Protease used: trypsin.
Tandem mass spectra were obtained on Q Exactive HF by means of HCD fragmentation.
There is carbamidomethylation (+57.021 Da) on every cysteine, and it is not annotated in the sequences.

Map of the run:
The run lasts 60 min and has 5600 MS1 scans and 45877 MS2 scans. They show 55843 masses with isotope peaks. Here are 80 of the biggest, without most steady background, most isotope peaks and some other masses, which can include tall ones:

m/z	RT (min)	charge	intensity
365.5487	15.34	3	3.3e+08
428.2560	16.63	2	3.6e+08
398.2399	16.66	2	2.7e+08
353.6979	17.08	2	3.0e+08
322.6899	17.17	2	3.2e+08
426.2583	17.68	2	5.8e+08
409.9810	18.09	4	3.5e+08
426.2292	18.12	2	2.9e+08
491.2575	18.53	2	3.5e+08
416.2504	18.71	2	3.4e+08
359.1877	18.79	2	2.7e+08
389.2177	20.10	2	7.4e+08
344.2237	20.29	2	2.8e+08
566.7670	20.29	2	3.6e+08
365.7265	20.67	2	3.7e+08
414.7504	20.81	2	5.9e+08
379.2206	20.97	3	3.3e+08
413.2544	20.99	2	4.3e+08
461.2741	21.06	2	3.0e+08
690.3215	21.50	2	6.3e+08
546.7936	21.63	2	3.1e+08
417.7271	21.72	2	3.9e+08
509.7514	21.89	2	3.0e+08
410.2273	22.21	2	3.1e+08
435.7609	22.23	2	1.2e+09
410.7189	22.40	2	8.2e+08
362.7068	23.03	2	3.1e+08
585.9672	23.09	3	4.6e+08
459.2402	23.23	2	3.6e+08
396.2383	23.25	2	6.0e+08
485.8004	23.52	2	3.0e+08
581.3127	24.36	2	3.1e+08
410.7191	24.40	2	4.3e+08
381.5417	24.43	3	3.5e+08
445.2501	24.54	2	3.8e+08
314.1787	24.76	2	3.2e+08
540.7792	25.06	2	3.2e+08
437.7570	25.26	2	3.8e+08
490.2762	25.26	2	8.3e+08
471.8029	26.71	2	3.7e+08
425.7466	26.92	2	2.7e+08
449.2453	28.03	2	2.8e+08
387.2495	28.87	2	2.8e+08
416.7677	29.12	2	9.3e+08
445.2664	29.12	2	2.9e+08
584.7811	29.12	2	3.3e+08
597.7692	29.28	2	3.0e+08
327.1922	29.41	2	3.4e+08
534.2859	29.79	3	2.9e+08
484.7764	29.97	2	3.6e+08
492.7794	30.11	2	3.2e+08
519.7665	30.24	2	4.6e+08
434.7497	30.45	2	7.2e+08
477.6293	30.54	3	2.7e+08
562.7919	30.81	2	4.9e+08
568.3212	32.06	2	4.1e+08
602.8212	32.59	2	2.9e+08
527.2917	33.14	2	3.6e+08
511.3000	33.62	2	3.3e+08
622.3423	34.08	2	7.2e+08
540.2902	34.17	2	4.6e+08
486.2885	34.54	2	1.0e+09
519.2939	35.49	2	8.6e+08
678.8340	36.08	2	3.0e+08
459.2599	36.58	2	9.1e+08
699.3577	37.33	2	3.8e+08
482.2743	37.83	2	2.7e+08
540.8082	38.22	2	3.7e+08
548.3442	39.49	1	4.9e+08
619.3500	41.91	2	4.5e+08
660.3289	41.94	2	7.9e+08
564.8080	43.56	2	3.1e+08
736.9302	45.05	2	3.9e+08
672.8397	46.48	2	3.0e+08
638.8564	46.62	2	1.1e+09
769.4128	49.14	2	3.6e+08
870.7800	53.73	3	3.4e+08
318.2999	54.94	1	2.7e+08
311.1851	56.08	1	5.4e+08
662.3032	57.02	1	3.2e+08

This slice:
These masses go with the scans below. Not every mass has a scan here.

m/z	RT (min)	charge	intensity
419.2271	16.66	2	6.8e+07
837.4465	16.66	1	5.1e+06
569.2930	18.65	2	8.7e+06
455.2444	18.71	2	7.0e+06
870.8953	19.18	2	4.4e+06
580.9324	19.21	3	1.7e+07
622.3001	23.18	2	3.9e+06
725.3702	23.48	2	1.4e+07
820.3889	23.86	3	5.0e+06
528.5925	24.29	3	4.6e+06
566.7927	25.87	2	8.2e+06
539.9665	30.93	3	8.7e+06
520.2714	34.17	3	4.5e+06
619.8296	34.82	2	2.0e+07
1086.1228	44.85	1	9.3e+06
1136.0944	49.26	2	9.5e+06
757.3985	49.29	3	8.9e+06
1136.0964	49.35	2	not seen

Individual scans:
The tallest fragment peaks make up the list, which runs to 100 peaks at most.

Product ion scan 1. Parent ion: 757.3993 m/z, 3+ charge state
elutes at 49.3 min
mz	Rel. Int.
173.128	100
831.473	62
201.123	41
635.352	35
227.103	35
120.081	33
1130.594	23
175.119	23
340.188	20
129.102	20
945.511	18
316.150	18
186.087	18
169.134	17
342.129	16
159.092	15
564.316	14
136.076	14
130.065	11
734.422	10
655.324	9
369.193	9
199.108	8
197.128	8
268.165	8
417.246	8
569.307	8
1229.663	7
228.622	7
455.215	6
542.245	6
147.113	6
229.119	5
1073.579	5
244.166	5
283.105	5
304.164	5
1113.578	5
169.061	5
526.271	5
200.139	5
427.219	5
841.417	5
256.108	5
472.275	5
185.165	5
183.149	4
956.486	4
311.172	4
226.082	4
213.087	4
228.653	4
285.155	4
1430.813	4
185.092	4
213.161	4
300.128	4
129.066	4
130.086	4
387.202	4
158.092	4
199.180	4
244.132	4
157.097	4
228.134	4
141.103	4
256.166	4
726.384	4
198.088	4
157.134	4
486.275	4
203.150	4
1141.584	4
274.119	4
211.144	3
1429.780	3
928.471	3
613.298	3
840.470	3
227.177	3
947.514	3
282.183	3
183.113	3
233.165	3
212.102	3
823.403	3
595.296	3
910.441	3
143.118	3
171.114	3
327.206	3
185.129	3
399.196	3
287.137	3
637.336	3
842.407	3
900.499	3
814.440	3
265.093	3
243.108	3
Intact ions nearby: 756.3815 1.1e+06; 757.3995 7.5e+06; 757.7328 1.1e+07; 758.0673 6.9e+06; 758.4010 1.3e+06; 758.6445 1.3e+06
Top candidate: SLDPEIWSLVGQNPVAFLER [99%]
Peak assignments:
  120.081 imm. F
  129.102 int VG-CO
  143.118 int VA-CO
  157.097 int VG
  158.092 y1-NH3
  159.092 imm. W
  169.134 int PV-CO
  171.114 int VA
  173.128 a2
  175.119 y1
  183.113 b2-H2O
  185.092 int DP-CO
  185.165 int LV-CO
  186.087 int GQ
  197.128 int PV
  199.108 int PE-CO
  201.123 b2
  212.102 int NP
  213.087 int DP
  213.161 int LV
  227.103 int PE
  229.119 int LD
  243.108 int QN
  256.108 int WS-H2O
  268.165 int PVA
  274.119 int WS
  285.155 int VGQ
  287.137 y2-NH3
  300.128 int GQN
  304.164 y2
  311.172 int NPV
  316.150 b3
  340.188 int PEI
  342.129 int DPE
  369.193 int IWS-H2O
  387.202 int IWS
  399.196 int VGQN
  417.246 y3
  455.215 int LDPE
  542.245 b5
  564.316 y4
  613.298 int PEIWS
  635.352 y5
  655.324 b6
  726.384 int PEIWSL
  734.422 y6
  814.440 y7-NH3
  823.403 b7-H2O
  831.473 y7
  841.417 b7
  945.511 y8
  1073.579 y9
  1113.578 y10-NH3
  1130.594 y10
  1229.663 y11
  1429.780 y13

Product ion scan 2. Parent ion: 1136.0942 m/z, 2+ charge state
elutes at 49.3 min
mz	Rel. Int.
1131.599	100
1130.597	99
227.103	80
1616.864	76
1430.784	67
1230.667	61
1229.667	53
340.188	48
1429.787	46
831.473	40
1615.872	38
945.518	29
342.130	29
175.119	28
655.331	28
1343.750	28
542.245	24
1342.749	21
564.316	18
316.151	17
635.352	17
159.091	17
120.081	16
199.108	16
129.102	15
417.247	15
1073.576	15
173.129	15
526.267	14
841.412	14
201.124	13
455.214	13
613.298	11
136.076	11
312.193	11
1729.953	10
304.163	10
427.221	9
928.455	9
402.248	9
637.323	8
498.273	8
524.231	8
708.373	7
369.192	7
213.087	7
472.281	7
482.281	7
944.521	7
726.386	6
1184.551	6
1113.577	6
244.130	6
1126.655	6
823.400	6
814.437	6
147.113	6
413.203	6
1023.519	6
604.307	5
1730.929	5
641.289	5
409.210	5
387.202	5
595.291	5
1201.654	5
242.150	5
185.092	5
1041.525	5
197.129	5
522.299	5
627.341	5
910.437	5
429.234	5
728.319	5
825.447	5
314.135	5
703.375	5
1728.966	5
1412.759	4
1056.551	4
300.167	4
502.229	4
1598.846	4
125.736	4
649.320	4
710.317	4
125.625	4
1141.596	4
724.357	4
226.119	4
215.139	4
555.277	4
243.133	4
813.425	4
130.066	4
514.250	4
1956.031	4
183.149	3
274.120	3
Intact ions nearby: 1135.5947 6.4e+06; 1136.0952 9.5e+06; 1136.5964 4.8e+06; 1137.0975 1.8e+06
Top candidate: SLDPEIWSLVGQNPVAFLER with an M+1 precursor [99%]
Peak assignments:
  120.081 imm. F
  159.091 imm. W
  173.129 a2
  175.119 y1
  185.092 int DP-CO
  197.129 int PV
  199.108 int PE-CO
  201.124 b2
  213.087 int DP
  215.139 int EI-CO
  227.103 int PE
  243.133 int EI
  274.120 int WS
  304.163 y2
  316.151 b3
  340.188 int PEI
  342.130 int DPE
  369.192 int IWS-H2O
  387.202 int IWS
  413.203 b4
  417.247 y3
  455.214 int LDPE
  514.250 a5
  524.231 b5-H2O
  526.267 int PEIW
  542.245 b5
  564.316 y4
  613.298 int PEIWS
  635.352 y5
  637.323 b6-H2O
  655.331 b6
  726.386 int PEIWSL
  823.400 b7-H2O
  831.473 y7
  841.412 b7
  910.437 b8-H2O
  945.518 y8
  1023.519 b9-H2O
  1041.525 b9
  1056.551 y9-NH3
  1073.576 y9
  1113.577 y10-NH3
  1130.597 y10
  1131.599 y10 iso1
  1229.667 y11
  1230.667 y11 iso1
  1342.749 y12
  1343.750 y12 iso1
  1412.759 y13-NH3
  1429.787 y13
  1430.784 y13 iso1
  1598.846 y14-NH3
  1615.872 y14
  1616.864 y14 iso1

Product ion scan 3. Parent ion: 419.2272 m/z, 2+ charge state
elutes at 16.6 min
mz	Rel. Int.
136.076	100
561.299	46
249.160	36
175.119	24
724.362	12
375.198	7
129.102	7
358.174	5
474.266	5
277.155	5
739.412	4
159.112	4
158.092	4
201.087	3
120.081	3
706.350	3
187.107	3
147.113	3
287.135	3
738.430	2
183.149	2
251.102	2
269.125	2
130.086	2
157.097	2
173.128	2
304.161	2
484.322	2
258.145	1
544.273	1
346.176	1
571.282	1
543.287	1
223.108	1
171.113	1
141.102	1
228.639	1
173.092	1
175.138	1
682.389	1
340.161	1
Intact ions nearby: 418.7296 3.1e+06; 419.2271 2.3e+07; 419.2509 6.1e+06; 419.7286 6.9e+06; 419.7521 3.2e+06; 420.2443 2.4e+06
Top candidate: LYSVAER [99%]
Peak assignments:
  136.076 imm. Y
  158.092 y1-NH3
  159.112 int SV-CO
  171.113 int VA
  173.092 int AE-CO
  175.119 y1
  187.107 int SV
  201.087 int AE
  223.108 int YS-CO
  249.160 a2
  251.102 int YS
  258.145 int SVA
  277.155 b2
  287.135 y2-NH3
  304.161 y2
  346.176 b3-H2O
  358.174 y3-NH3
  375.198 y3
  474.266 y4
  543.287 y5-H2O
  544.273 y5-NH3
  561.299 y5
  706.350 y6-H2O
  724.362 y6

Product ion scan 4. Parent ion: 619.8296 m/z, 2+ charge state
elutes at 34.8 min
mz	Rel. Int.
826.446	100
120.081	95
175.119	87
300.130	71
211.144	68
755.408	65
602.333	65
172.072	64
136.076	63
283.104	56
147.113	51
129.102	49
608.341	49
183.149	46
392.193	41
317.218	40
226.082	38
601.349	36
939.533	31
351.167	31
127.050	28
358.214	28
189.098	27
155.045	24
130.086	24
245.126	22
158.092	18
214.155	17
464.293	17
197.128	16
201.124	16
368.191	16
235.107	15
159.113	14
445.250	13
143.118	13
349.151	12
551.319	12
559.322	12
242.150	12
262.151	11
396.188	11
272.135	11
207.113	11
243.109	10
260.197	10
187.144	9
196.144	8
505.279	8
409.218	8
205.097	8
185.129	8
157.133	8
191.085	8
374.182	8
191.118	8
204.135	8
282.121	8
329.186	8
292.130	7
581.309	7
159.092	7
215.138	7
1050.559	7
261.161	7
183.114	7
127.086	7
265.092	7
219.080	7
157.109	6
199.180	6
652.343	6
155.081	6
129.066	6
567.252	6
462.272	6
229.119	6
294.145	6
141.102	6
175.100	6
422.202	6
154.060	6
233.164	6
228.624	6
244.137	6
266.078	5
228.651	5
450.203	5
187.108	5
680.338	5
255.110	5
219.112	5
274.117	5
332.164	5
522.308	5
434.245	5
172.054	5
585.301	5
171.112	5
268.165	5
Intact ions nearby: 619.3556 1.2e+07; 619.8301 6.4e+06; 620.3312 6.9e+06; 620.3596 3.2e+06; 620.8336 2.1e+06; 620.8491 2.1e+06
Top candidate: GNQLAFGSFGIK [99%]
Peak assignments:
  120.081 imm. F
  129.102 y1-H2O
  130.086 y1-NH3
  147.113 y1
  154.060 b2-H2O
  155.045 b2-NH3
  172.072 b2
  260.197 y2
  272.135 a3
  274.117 int FGS-H2O
  282.121 b3-H2O
  283.104 b3-NH3
  292.130 int FGS
  300.130 b3
  317.218 y3
  349.151 int GSFG
  396.188 b4-NH3
  551.319 y5
  608.341 y6
  755.408 y7
  826.446 y8
  939.533 y9
  1050.559 y10-NH3

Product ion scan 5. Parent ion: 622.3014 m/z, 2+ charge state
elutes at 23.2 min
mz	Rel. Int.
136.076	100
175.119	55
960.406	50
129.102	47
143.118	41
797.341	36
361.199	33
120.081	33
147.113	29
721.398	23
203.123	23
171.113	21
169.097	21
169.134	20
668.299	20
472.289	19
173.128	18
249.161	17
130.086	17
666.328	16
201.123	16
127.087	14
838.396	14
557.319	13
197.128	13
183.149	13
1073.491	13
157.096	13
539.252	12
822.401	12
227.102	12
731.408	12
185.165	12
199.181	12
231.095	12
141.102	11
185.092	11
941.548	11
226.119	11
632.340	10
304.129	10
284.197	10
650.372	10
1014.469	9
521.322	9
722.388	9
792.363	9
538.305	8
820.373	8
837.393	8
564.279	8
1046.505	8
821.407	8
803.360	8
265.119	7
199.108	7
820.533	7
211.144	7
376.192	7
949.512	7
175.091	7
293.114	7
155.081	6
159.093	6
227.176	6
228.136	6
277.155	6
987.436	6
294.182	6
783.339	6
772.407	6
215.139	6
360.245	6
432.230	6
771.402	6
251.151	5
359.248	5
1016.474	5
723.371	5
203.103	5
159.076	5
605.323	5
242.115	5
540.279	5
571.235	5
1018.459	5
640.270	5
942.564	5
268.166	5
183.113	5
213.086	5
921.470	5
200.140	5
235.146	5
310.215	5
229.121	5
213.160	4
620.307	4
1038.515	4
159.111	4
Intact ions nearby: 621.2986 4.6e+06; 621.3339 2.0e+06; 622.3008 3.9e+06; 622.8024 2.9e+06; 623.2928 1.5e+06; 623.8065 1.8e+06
Top candidate: GIIYEEYSNR [99%]
Peak assignments:
  136.076 imm. Y
  143.118 a2
  171.113 b2
  175.119 y1
  284.197 b3
  376.192 y3
  539.252 y4
  668.299 y5
  797.341 y6
  960.406 y7
  1073.491 y8

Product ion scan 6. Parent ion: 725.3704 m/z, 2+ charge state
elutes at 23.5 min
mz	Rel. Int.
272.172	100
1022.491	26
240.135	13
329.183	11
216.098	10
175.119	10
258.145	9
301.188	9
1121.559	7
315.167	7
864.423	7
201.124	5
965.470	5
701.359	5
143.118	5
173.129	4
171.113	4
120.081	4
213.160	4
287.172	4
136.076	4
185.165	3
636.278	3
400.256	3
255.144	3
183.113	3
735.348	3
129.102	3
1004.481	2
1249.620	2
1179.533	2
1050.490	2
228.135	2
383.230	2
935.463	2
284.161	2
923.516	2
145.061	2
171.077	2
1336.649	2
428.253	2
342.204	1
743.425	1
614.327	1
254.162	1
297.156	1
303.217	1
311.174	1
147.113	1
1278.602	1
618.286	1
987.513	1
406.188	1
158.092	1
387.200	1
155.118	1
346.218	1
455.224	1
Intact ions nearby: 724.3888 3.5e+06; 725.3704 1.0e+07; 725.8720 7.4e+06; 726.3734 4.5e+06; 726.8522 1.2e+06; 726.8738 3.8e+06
Top candidate: LSGAVGTYSNIDPR [99%]
Peak assignments:
  136.076 imm. Y
  143.118 int AV-CO
  145.061 int SG
  158.092 y1-NH3
  171.113 int AV
  173.129 a2
  175.119 y1
  183.113 b2-H2O
  201.124 b2
  216.098 int SGA
  228.135 int NI
  240.135 b3-H2O
  254.162 y2-H2O
  255.144 y2-NH3
  258.145 b3
  272.172 y2
  297.156 int SNI-H2O
  301.188 a4
  311.174 b4-H2O
  315.167 int SNI
  329.183 b4
  387.200 y3
  400.256 a5
  428.253 b5
  614.327 y5
  701.359 y6
  864.423 y7
  965.470 y8
  1004.481 y9-H2O
  1022.491 y9
  1121.559 y10
  1249.620 y12
  1336.649 y13

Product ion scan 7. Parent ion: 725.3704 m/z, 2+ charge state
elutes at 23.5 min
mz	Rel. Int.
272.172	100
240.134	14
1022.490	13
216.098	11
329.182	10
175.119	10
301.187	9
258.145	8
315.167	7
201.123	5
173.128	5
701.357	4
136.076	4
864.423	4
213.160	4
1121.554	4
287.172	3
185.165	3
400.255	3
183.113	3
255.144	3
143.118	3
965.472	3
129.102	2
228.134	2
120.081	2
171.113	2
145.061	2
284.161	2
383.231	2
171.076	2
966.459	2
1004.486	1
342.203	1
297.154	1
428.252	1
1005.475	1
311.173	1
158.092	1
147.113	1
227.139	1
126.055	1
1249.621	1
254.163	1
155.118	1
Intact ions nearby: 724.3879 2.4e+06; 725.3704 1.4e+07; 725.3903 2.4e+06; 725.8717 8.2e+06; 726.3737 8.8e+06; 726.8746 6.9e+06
Same precursor as scan 6 and at about the same time. The peaks in common include scan 6's y1, y2, y6, y7, y8, y9, y10 and y12.
Top candidate: LSGAVGTYSNIDPR [99%]
Peak assignments:
  136.076 imm. Y
  143.118 int AV-CO
  145.061 int SG
  158.092 y1-NH3
  171.113 int AV
  173.128 a2
  175.119 y1
  183.113 b2-H2O
  201.123 b2
  216.098 int SGA
  228.134 int NI
  240.134 b3-H2O
  254.163 y2-H2O
  255.144 y2-NH3
  258.145 b3
  272.172 y2
  297.154 int SNI-H2O
  301.187 a4
  311.173 b4-H2O
  315.167 int SNI
  329.182 b4
  400.255 a5
  428.252 b5
  701.357 y6
  864.423 y7
  965.472 y8
  1004.486 y9-H2O
  1022.490 y9
  1121.554 y10
  1249.621 y12

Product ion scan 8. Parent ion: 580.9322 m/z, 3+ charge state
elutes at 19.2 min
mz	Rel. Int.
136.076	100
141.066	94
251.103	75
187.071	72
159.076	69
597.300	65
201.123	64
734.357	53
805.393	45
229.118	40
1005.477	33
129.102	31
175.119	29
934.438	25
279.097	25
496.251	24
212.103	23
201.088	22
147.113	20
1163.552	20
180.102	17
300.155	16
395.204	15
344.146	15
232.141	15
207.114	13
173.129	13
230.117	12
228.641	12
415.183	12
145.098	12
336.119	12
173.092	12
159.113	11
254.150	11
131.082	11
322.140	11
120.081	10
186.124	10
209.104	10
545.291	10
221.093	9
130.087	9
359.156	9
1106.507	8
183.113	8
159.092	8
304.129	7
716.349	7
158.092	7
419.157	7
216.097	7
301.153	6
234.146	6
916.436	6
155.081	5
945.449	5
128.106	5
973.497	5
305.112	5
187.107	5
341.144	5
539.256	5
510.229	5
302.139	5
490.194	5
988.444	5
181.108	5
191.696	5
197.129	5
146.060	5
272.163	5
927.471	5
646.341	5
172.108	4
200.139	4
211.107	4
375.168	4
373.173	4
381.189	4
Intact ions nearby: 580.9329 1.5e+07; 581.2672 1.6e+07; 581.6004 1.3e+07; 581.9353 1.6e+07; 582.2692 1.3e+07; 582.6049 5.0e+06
Top candidate: ADIDYGTAEAHTTYGR [99%]
Peak assignments:
  136.076 imm. Y
  145.098 int TA-CO
  155.081 int TA-H2O
  158.092 y1-NH3
  159.076 a2
  173.092 int TA
  175.119 y1
  181.108 int AH-CO
  187.071 b2
  201.088 int AE
  201.123 int DI-CO
  209.104 int AH
  221.093 int YG
  229.118 int DI
  232.141 y2
  251.103 int DY-CO
  272.163 a3
  279.097 int DY
  300.155 b3
  304.129 int YGT-H2O
  322.140 int YGT
  336.119 int DYG
  344.146 int DID
  359.156 int GTAE
  373.173 int TAEA
  395.204 y3
  415.183 b4
  496.251 y4
  597.300 y5
  716.349 y6-H2O
  734.357 y6
  805.393 y7
  934.438 y8
  988.444 y9-NH3
  1005.477 y9
  1163.552 y11

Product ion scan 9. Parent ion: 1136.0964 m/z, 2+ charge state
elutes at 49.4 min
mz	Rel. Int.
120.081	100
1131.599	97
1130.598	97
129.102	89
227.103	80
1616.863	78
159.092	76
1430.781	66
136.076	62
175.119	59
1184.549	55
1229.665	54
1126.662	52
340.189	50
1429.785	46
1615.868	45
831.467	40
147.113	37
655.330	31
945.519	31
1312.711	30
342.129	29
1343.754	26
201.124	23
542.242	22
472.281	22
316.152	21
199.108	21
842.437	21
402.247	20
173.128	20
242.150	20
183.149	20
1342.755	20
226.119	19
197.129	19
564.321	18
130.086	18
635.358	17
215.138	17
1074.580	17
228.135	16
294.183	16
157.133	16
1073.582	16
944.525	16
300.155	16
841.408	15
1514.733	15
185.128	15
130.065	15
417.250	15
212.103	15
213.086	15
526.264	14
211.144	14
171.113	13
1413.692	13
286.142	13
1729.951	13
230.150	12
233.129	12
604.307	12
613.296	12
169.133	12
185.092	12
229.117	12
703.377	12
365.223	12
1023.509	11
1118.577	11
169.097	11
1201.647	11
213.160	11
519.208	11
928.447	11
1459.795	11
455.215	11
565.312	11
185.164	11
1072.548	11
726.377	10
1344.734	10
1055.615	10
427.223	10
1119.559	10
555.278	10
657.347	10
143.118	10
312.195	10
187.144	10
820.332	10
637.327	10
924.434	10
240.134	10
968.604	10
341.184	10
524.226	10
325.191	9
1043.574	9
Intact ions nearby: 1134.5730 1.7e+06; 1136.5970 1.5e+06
Top candidate: SLDPEIWSLVGQNPVAFLER with an M+1 precursor [99%]
Peak assignments:
  120.081 imm. F
  159.092 imm. W
  173.128 a2
  175.119 y1
  201.124 b2
  316.152 b3
  340.189 int PEI
  342.129 int DPE
  417.250 y3
  455.215 int LDPE
  526.264 int PEIW
  542.242 b5
  564.321 y4
  635.358 y5
  637.327 b6-H2O
  655.330 b6
  831.467 y7
  841.408 b7
  928.447 b8
  945.519 y8
  1023.509 b9-H2O
  1073.582 y9
  1074.580 y9 iso1
  1130.598 y10
  1131.599 y10 iso1
  1229.665 y11
  1342.755 y12
  1343.754 y12 iso1
  1429.785 y13
  1430.781 y13 iso1
  1615.868 y14
  1616.863 y14 iso1

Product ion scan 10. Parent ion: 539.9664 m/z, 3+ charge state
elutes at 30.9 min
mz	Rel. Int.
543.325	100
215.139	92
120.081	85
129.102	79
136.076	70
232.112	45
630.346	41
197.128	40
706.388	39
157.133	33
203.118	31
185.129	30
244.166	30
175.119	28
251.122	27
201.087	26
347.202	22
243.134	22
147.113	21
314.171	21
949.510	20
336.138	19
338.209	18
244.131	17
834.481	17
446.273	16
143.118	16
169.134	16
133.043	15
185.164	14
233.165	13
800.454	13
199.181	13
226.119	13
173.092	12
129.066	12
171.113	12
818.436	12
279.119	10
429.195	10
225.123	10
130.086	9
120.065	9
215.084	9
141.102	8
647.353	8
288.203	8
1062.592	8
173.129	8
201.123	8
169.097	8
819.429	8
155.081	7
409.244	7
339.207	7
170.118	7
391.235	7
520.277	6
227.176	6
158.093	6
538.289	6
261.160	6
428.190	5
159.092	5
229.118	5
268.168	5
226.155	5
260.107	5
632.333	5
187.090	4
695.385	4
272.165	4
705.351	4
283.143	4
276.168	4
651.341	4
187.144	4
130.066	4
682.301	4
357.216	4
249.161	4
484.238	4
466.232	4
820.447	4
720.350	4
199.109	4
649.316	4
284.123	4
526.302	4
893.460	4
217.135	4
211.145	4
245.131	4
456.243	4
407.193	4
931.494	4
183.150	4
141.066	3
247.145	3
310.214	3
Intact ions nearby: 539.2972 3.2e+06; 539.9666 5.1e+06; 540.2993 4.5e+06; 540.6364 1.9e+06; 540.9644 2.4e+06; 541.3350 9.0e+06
Top candidate: EILAELDKYPVATR [99%]
Peak assignments:
  136.076 imm. Y
  158.093 y1-NH3
  175.119 y1
  215.139 a2
  225.123 b2-H2O
  243.134 b2
  268.168 int PVA
  272.165 y5++
  276.168 y2
  314.171 int LAE
  338.209 b3-H2O
  347.202 y3
  407.193 int DKY
  409.244 b4-H2O
  429.195 int AELD
  446.273 y4
  520.277 int LDKY
  526.302 y5-NH3
  538.289 b9++
  543.325 y5
  706.388 y6
  834.481 y7
  931.494 y8-H2O
  949.510 y8
  1062.592 y9

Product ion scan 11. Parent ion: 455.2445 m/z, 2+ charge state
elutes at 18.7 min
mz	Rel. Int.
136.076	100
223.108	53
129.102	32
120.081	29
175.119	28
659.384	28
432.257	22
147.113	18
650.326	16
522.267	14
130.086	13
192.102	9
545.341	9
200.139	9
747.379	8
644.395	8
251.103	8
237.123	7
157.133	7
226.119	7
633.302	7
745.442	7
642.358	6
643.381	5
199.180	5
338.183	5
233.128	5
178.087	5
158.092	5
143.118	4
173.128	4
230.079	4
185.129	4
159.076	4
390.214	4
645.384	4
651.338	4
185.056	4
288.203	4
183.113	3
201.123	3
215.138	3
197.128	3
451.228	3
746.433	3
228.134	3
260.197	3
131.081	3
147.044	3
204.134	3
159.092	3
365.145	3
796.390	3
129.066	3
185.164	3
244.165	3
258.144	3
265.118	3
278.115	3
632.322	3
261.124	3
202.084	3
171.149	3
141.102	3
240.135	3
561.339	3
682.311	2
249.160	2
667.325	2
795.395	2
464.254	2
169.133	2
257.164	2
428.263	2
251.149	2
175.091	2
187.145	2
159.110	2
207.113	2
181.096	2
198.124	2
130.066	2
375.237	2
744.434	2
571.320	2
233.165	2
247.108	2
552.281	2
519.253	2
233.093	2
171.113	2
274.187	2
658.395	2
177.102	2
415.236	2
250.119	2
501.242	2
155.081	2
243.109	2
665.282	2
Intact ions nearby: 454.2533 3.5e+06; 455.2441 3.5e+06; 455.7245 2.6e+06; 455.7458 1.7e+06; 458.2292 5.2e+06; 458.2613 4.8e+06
Top candidate: SYNIGTVR [90%]
Peak assignments:
  131.081 int GT-CO
  136.076 imm. Y
  143.118 int IG-CO
  158.092 y1-NH3
  159.076 int GT
  171.113 int IG
  173.128 int TV-CO
  175.119 y1
  183.113 int TV-H2O
  200.139 int NI-CO
  201.123 int TV
  223.108 a2
  228.134 int NI
  233.093 b2-H2O
  240.135 int GTV-H2O
  250.119 int YN-CO
  251.103 b2
  257.164 y2-NH3
  258.144 int GTV
  274.187 y2
  278.115 int YN
  365.145 b3
  375.237 y3
  432.257 y4
  545.341 y5
  642.358 y6-NH3
  659.384 y6

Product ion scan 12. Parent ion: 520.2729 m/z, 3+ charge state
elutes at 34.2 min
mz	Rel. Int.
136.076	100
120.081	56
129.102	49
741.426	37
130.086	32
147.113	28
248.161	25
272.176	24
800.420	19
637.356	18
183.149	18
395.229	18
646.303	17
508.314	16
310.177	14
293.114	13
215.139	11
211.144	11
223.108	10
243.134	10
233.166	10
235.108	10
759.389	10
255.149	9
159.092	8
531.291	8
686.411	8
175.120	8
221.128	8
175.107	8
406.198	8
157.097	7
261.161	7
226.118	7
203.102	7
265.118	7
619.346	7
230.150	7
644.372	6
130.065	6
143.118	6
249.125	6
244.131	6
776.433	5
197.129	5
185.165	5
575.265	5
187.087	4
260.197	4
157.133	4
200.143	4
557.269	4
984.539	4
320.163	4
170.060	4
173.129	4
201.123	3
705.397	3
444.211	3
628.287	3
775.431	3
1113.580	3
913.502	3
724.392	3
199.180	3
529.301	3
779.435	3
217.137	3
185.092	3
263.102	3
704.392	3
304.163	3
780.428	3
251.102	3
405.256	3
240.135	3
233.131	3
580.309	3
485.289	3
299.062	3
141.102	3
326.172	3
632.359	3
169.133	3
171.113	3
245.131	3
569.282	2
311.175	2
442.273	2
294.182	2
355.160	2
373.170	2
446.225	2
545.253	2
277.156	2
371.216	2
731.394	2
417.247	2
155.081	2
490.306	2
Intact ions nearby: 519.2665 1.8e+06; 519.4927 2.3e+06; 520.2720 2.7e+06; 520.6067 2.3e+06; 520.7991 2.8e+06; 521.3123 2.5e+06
Top candidate: TTDKEALYELFTK [99%]
Peak assignments:
  120.081 imm. F
  129.102 y1-H2O
  130.086 y1-NH3
  136.076 imm. Y
  147.113 y1
  175.107 a2
  185.092 b2-H2O
  203.102 b2
  215.139 int EL-CO
  221.128 int FT-CO
  230.150 y2-H2O
  233.166 int LF-CO
  243.134 int EL
  244.131 int DK
  248.161 y2
  249.125 int FT
  261.161 int LF
  265.118 int YE-CO
  277.156 int LY
  293.114 int YE
  310.177 y5-H2O++
  355.160 int DKE-H2O
  373.170 int DKE
  395.229 y3
  406.198 int LYE
  444.211 int DKEA
  446.225 b4
  490.306 y4-H2O
  508.314 y4
  575.265 b5
  619.346 y5-H2O
  637.356 y5
  646.303 b6
  731.394 a7
  759.389 b7
  800.420 y6
  913.502 y7
  984.539 y8
  1113.580 y9

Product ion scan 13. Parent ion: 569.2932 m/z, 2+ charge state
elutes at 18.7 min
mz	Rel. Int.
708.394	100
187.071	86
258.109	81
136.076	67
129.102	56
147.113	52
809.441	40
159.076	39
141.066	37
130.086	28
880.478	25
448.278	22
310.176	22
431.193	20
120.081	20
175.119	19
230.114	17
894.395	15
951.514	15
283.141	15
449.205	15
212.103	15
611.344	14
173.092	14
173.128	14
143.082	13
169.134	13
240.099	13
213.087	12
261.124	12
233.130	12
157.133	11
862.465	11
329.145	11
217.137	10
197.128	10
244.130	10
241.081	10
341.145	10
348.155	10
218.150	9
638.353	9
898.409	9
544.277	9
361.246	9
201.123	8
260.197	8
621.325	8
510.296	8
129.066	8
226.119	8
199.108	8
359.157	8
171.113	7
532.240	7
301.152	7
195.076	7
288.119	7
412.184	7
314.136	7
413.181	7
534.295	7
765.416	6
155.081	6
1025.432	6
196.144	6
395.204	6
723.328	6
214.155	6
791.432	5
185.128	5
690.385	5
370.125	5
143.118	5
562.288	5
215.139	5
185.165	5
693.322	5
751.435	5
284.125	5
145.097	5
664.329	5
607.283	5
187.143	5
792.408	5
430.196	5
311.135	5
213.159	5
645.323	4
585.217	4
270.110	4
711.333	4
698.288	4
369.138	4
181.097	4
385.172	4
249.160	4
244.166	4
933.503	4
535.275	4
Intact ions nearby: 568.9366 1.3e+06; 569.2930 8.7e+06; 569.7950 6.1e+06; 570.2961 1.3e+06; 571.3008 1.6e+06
Top candidate: QEEIQTVYK [99%]
Peak assignments:
  129.102 y1-H2O
  130.086 y1-NH3
  136.076 imm. Y
  147.113 y1
  230.114 a2
  240.099 b2-H2O
  241.081 b2-NH3
  258.109 b2
  310.176 y2
  359.157 a3
  369.138 b3-H2O
  370.125 b3-NH3
  510.296 y4
  621.325 y5-NH3
  638.353 y5
  711.333 b6-H2O
  751.435 y6
  862.465 y7-H2O
  880.478 y7

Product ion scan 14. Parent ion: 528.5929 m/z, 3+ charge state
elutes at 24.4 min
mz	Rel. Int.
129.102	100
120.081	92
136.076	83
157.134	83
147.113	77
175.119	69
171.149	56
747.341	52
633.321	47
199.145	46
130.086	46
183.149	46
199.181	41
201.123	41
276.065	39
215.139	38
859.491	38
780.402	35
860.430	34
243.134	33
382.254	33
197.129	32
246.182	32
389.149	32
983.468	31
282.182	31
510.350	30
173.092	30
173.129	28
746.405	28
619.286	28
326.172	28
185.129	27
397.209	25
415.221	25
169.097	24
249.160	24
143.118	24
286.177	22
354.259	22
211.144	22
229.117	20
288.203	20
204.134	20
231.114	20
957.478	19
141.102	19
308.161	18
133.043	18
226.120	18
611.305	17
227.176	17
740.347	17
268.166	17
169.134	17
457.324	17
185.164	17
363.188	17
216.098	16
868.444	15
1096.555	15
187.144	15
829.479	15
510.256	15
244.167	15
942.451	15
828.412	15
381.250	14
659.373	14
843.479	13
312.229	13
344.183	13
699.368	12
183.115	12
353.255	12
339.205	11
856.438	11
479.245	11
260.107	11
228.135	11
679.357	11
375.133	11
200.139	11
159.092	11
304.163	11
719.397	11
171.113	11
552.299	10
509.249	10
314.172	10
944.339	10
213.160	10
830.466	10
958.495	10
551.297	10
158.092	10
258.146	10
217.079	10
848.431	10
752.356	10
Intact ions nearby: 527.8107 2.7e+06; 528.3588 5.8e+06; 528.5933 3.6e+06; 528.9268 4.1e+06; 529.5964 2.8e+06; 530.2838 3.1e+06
Top candidate: VCDLIDKETFSEK [99%]
Peak assignments:
  120.081 imm. F
  129.102 y1-H2O
  130.086 y1-NH3
  133.043 imm. C(cam)
  147.113 y1
  173.092 y3-H2O++
  258.146 y2-H2O
  260.107 b2
  363.188 y3
  375.133 b3
  510.256 y4
  611.305 y5
  740.347 y6
  868.444 y7
  983.468 y8
  1096.555 y9
Further peaks fit a co-eluting peptide: VPIQWEER, 2+, precursor 528.78. Ions: y1 175.119, b2 197.129, y2 304.163, y4 619.286, y5 747.341, y6 860.430, y7 957.478

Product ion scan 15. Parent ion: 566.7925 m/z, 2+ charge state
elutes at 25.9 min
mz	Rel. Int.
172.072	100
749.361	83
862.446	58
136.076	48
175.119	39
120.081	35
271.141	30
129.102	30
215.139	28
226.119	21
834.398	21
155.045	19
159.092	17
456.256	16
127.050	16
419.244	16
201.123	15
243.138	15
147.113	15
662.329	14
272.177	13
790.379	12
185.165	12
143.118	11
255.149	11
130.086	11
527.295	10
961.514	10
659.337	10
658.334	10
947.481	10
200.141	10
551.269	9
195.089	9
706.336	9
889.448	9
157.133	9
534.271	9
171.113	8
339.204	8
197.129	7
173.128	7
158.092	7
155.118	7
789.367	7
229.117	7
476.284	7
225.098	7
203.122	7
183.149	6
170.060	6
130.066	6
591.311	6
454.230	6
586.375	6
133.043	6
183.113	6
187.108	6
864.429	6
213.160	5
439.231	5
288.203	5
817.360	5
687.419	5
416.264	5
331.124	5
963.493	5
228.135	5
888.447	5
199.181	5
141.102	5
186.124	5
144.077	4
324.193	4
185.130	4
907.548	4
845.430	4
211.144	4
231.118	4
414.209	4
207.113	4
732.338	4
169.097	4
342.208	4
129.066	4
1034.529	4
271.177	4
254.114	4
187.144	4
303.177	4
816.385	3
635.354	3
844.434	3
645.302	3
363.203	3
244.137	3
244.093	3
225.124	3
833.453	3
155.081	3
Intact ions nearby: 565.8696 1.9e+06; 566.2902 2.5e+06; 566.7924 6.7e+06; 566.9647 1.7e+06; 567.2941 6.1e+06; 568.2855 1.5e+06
Top candidate: GNVLSQDMIR [99%]
Peak assignments:
  144.077 a2
  155.045 b2-NH3
  158.092 y1-NH3
  172.072 b2
  175.119 y1
  254.114 b3-NH3
  271.141 b3
  271.177 y2-NH3
  288.203 y2
  331.124 int SQD
  419.244 y3
  454.230 b5-NH3
  534.271 y4
  645.302 y5-NH3
  662.329 y5
  732.338 y6-NH3
  749.361 y6
  844.434 y7-H2O
  862.446 y7
  961.514 y8

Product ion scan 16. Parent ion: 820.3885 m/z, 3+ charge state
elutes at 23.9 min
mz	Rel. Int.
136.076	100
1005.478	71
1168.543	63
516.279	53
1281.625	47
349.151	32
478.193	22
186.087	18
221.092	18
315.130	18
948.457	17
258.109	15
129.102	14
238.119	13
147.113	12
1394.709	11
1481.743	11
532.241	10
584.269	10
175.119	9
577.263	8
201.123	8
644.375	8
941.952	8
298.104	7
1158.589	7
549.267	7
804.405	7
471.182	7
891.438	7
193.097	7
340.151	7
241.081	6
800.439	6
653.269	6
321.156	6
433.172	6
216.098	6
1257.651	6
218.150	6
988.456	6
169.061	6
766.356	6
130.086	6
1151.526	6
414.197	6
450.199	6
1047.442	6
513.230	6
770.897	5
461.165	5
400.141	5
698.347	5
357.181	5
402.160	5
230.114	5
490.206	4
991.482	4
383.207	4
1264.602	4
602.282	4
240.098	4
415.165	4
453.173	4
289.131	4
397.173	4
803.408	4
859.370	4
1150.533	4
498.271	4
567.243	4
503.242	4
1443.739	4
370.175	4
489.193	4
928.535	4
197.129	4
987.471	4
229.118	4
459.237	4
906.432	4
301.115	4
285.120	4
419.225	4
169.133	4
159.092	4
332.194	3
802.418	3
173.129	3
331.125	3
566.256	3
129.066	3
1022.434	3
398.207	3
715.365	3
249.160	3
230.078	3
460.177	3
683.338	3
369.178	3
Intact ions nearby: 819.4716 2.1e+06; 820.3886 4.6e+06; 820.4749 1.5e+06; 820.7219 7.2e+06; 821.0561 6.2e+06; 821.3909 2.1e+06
Top candidate: YGQEVADNTSILYGGSCKPSNAK [99%]
Peak assignments:
  129.102 y1-H2O
  130.086 y1-NH3
  136.076 imm. Y
  147.113 y1
  186.087 int GQ
  193.097 a2
  201.123 y2-NH3
  216.098 int NT
  218.150 y2
  221.092 b2
  229.118 int EV
  230.078 int DN
  230.114 int QE-CO
  240.098 int QE-H2O
  258.109 int QE
  289.131 int CK
  301.115 int ADN
  315.130 int GQE
  321.156 a3
  331.125 int DNT
  332.194 y3
  349.151 b3
  370.175 int PSNA
  402.160 int ADNT
  414.197 int GQEV
  419.225 y4
  450.199 a4
  461.165 b4-NH3
  478.193 b4
  498.271 y5-H2O
  503.242 y10++
  516.279 y5
  549.267 a5
  577.263 b5
  644.375 y6
  804.405 y7
  891.438 y8
  906.432 y17++
  941.952 y18++
  948.457 y9
  987.471 y10-H2O
  988.456 y10-NH3
  991.482 y19++
  1005.478 y10
  1047.442 b10-H2O
  1150.533 y11-H2O
  1151.526 y11-NH3
  1168.543 y11
  1264.602 y12-NH3
  1281.625 y12
  1394.709 y13
  1481.743 y14

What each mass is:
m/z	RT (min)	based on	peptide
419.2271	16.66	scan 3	LYSVAER
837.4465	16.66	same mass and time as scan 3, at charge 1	LYSVAER
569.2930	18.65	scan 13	QEEIQTVYK
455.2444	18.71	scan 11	SYNIGTVR
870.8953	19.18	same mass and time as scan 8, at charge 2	ADIDYGTAEAHTTYGR
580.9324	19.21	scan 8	ADIDYGTAEAHTTYGR
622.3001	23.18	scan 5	GIIYEEYSNR
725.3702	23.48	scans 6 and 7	LSGAVGTYSNIDPR
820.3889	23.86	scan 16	YGQEVADNTSILYGGSCKPSNAK
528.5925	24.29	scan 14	VCDLIDKETFSEK
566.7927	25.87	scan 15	GNVLSQDMIR
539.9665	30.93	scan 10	EILAELDKYPVATR
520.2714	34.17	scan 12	TTDKEALYELFTK
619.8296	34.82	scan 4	GNQLAFGSFGIK
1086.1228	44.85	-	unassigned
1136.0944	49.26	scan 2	SLDPEIWSLVGQNPVAFLER with an M+1 precursor
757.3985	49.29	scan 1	SLDPEIWSLVGQNPVAFLER
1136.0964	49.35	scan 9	SLDPEIWSLVGQNPVAFLER with an M+1 precursor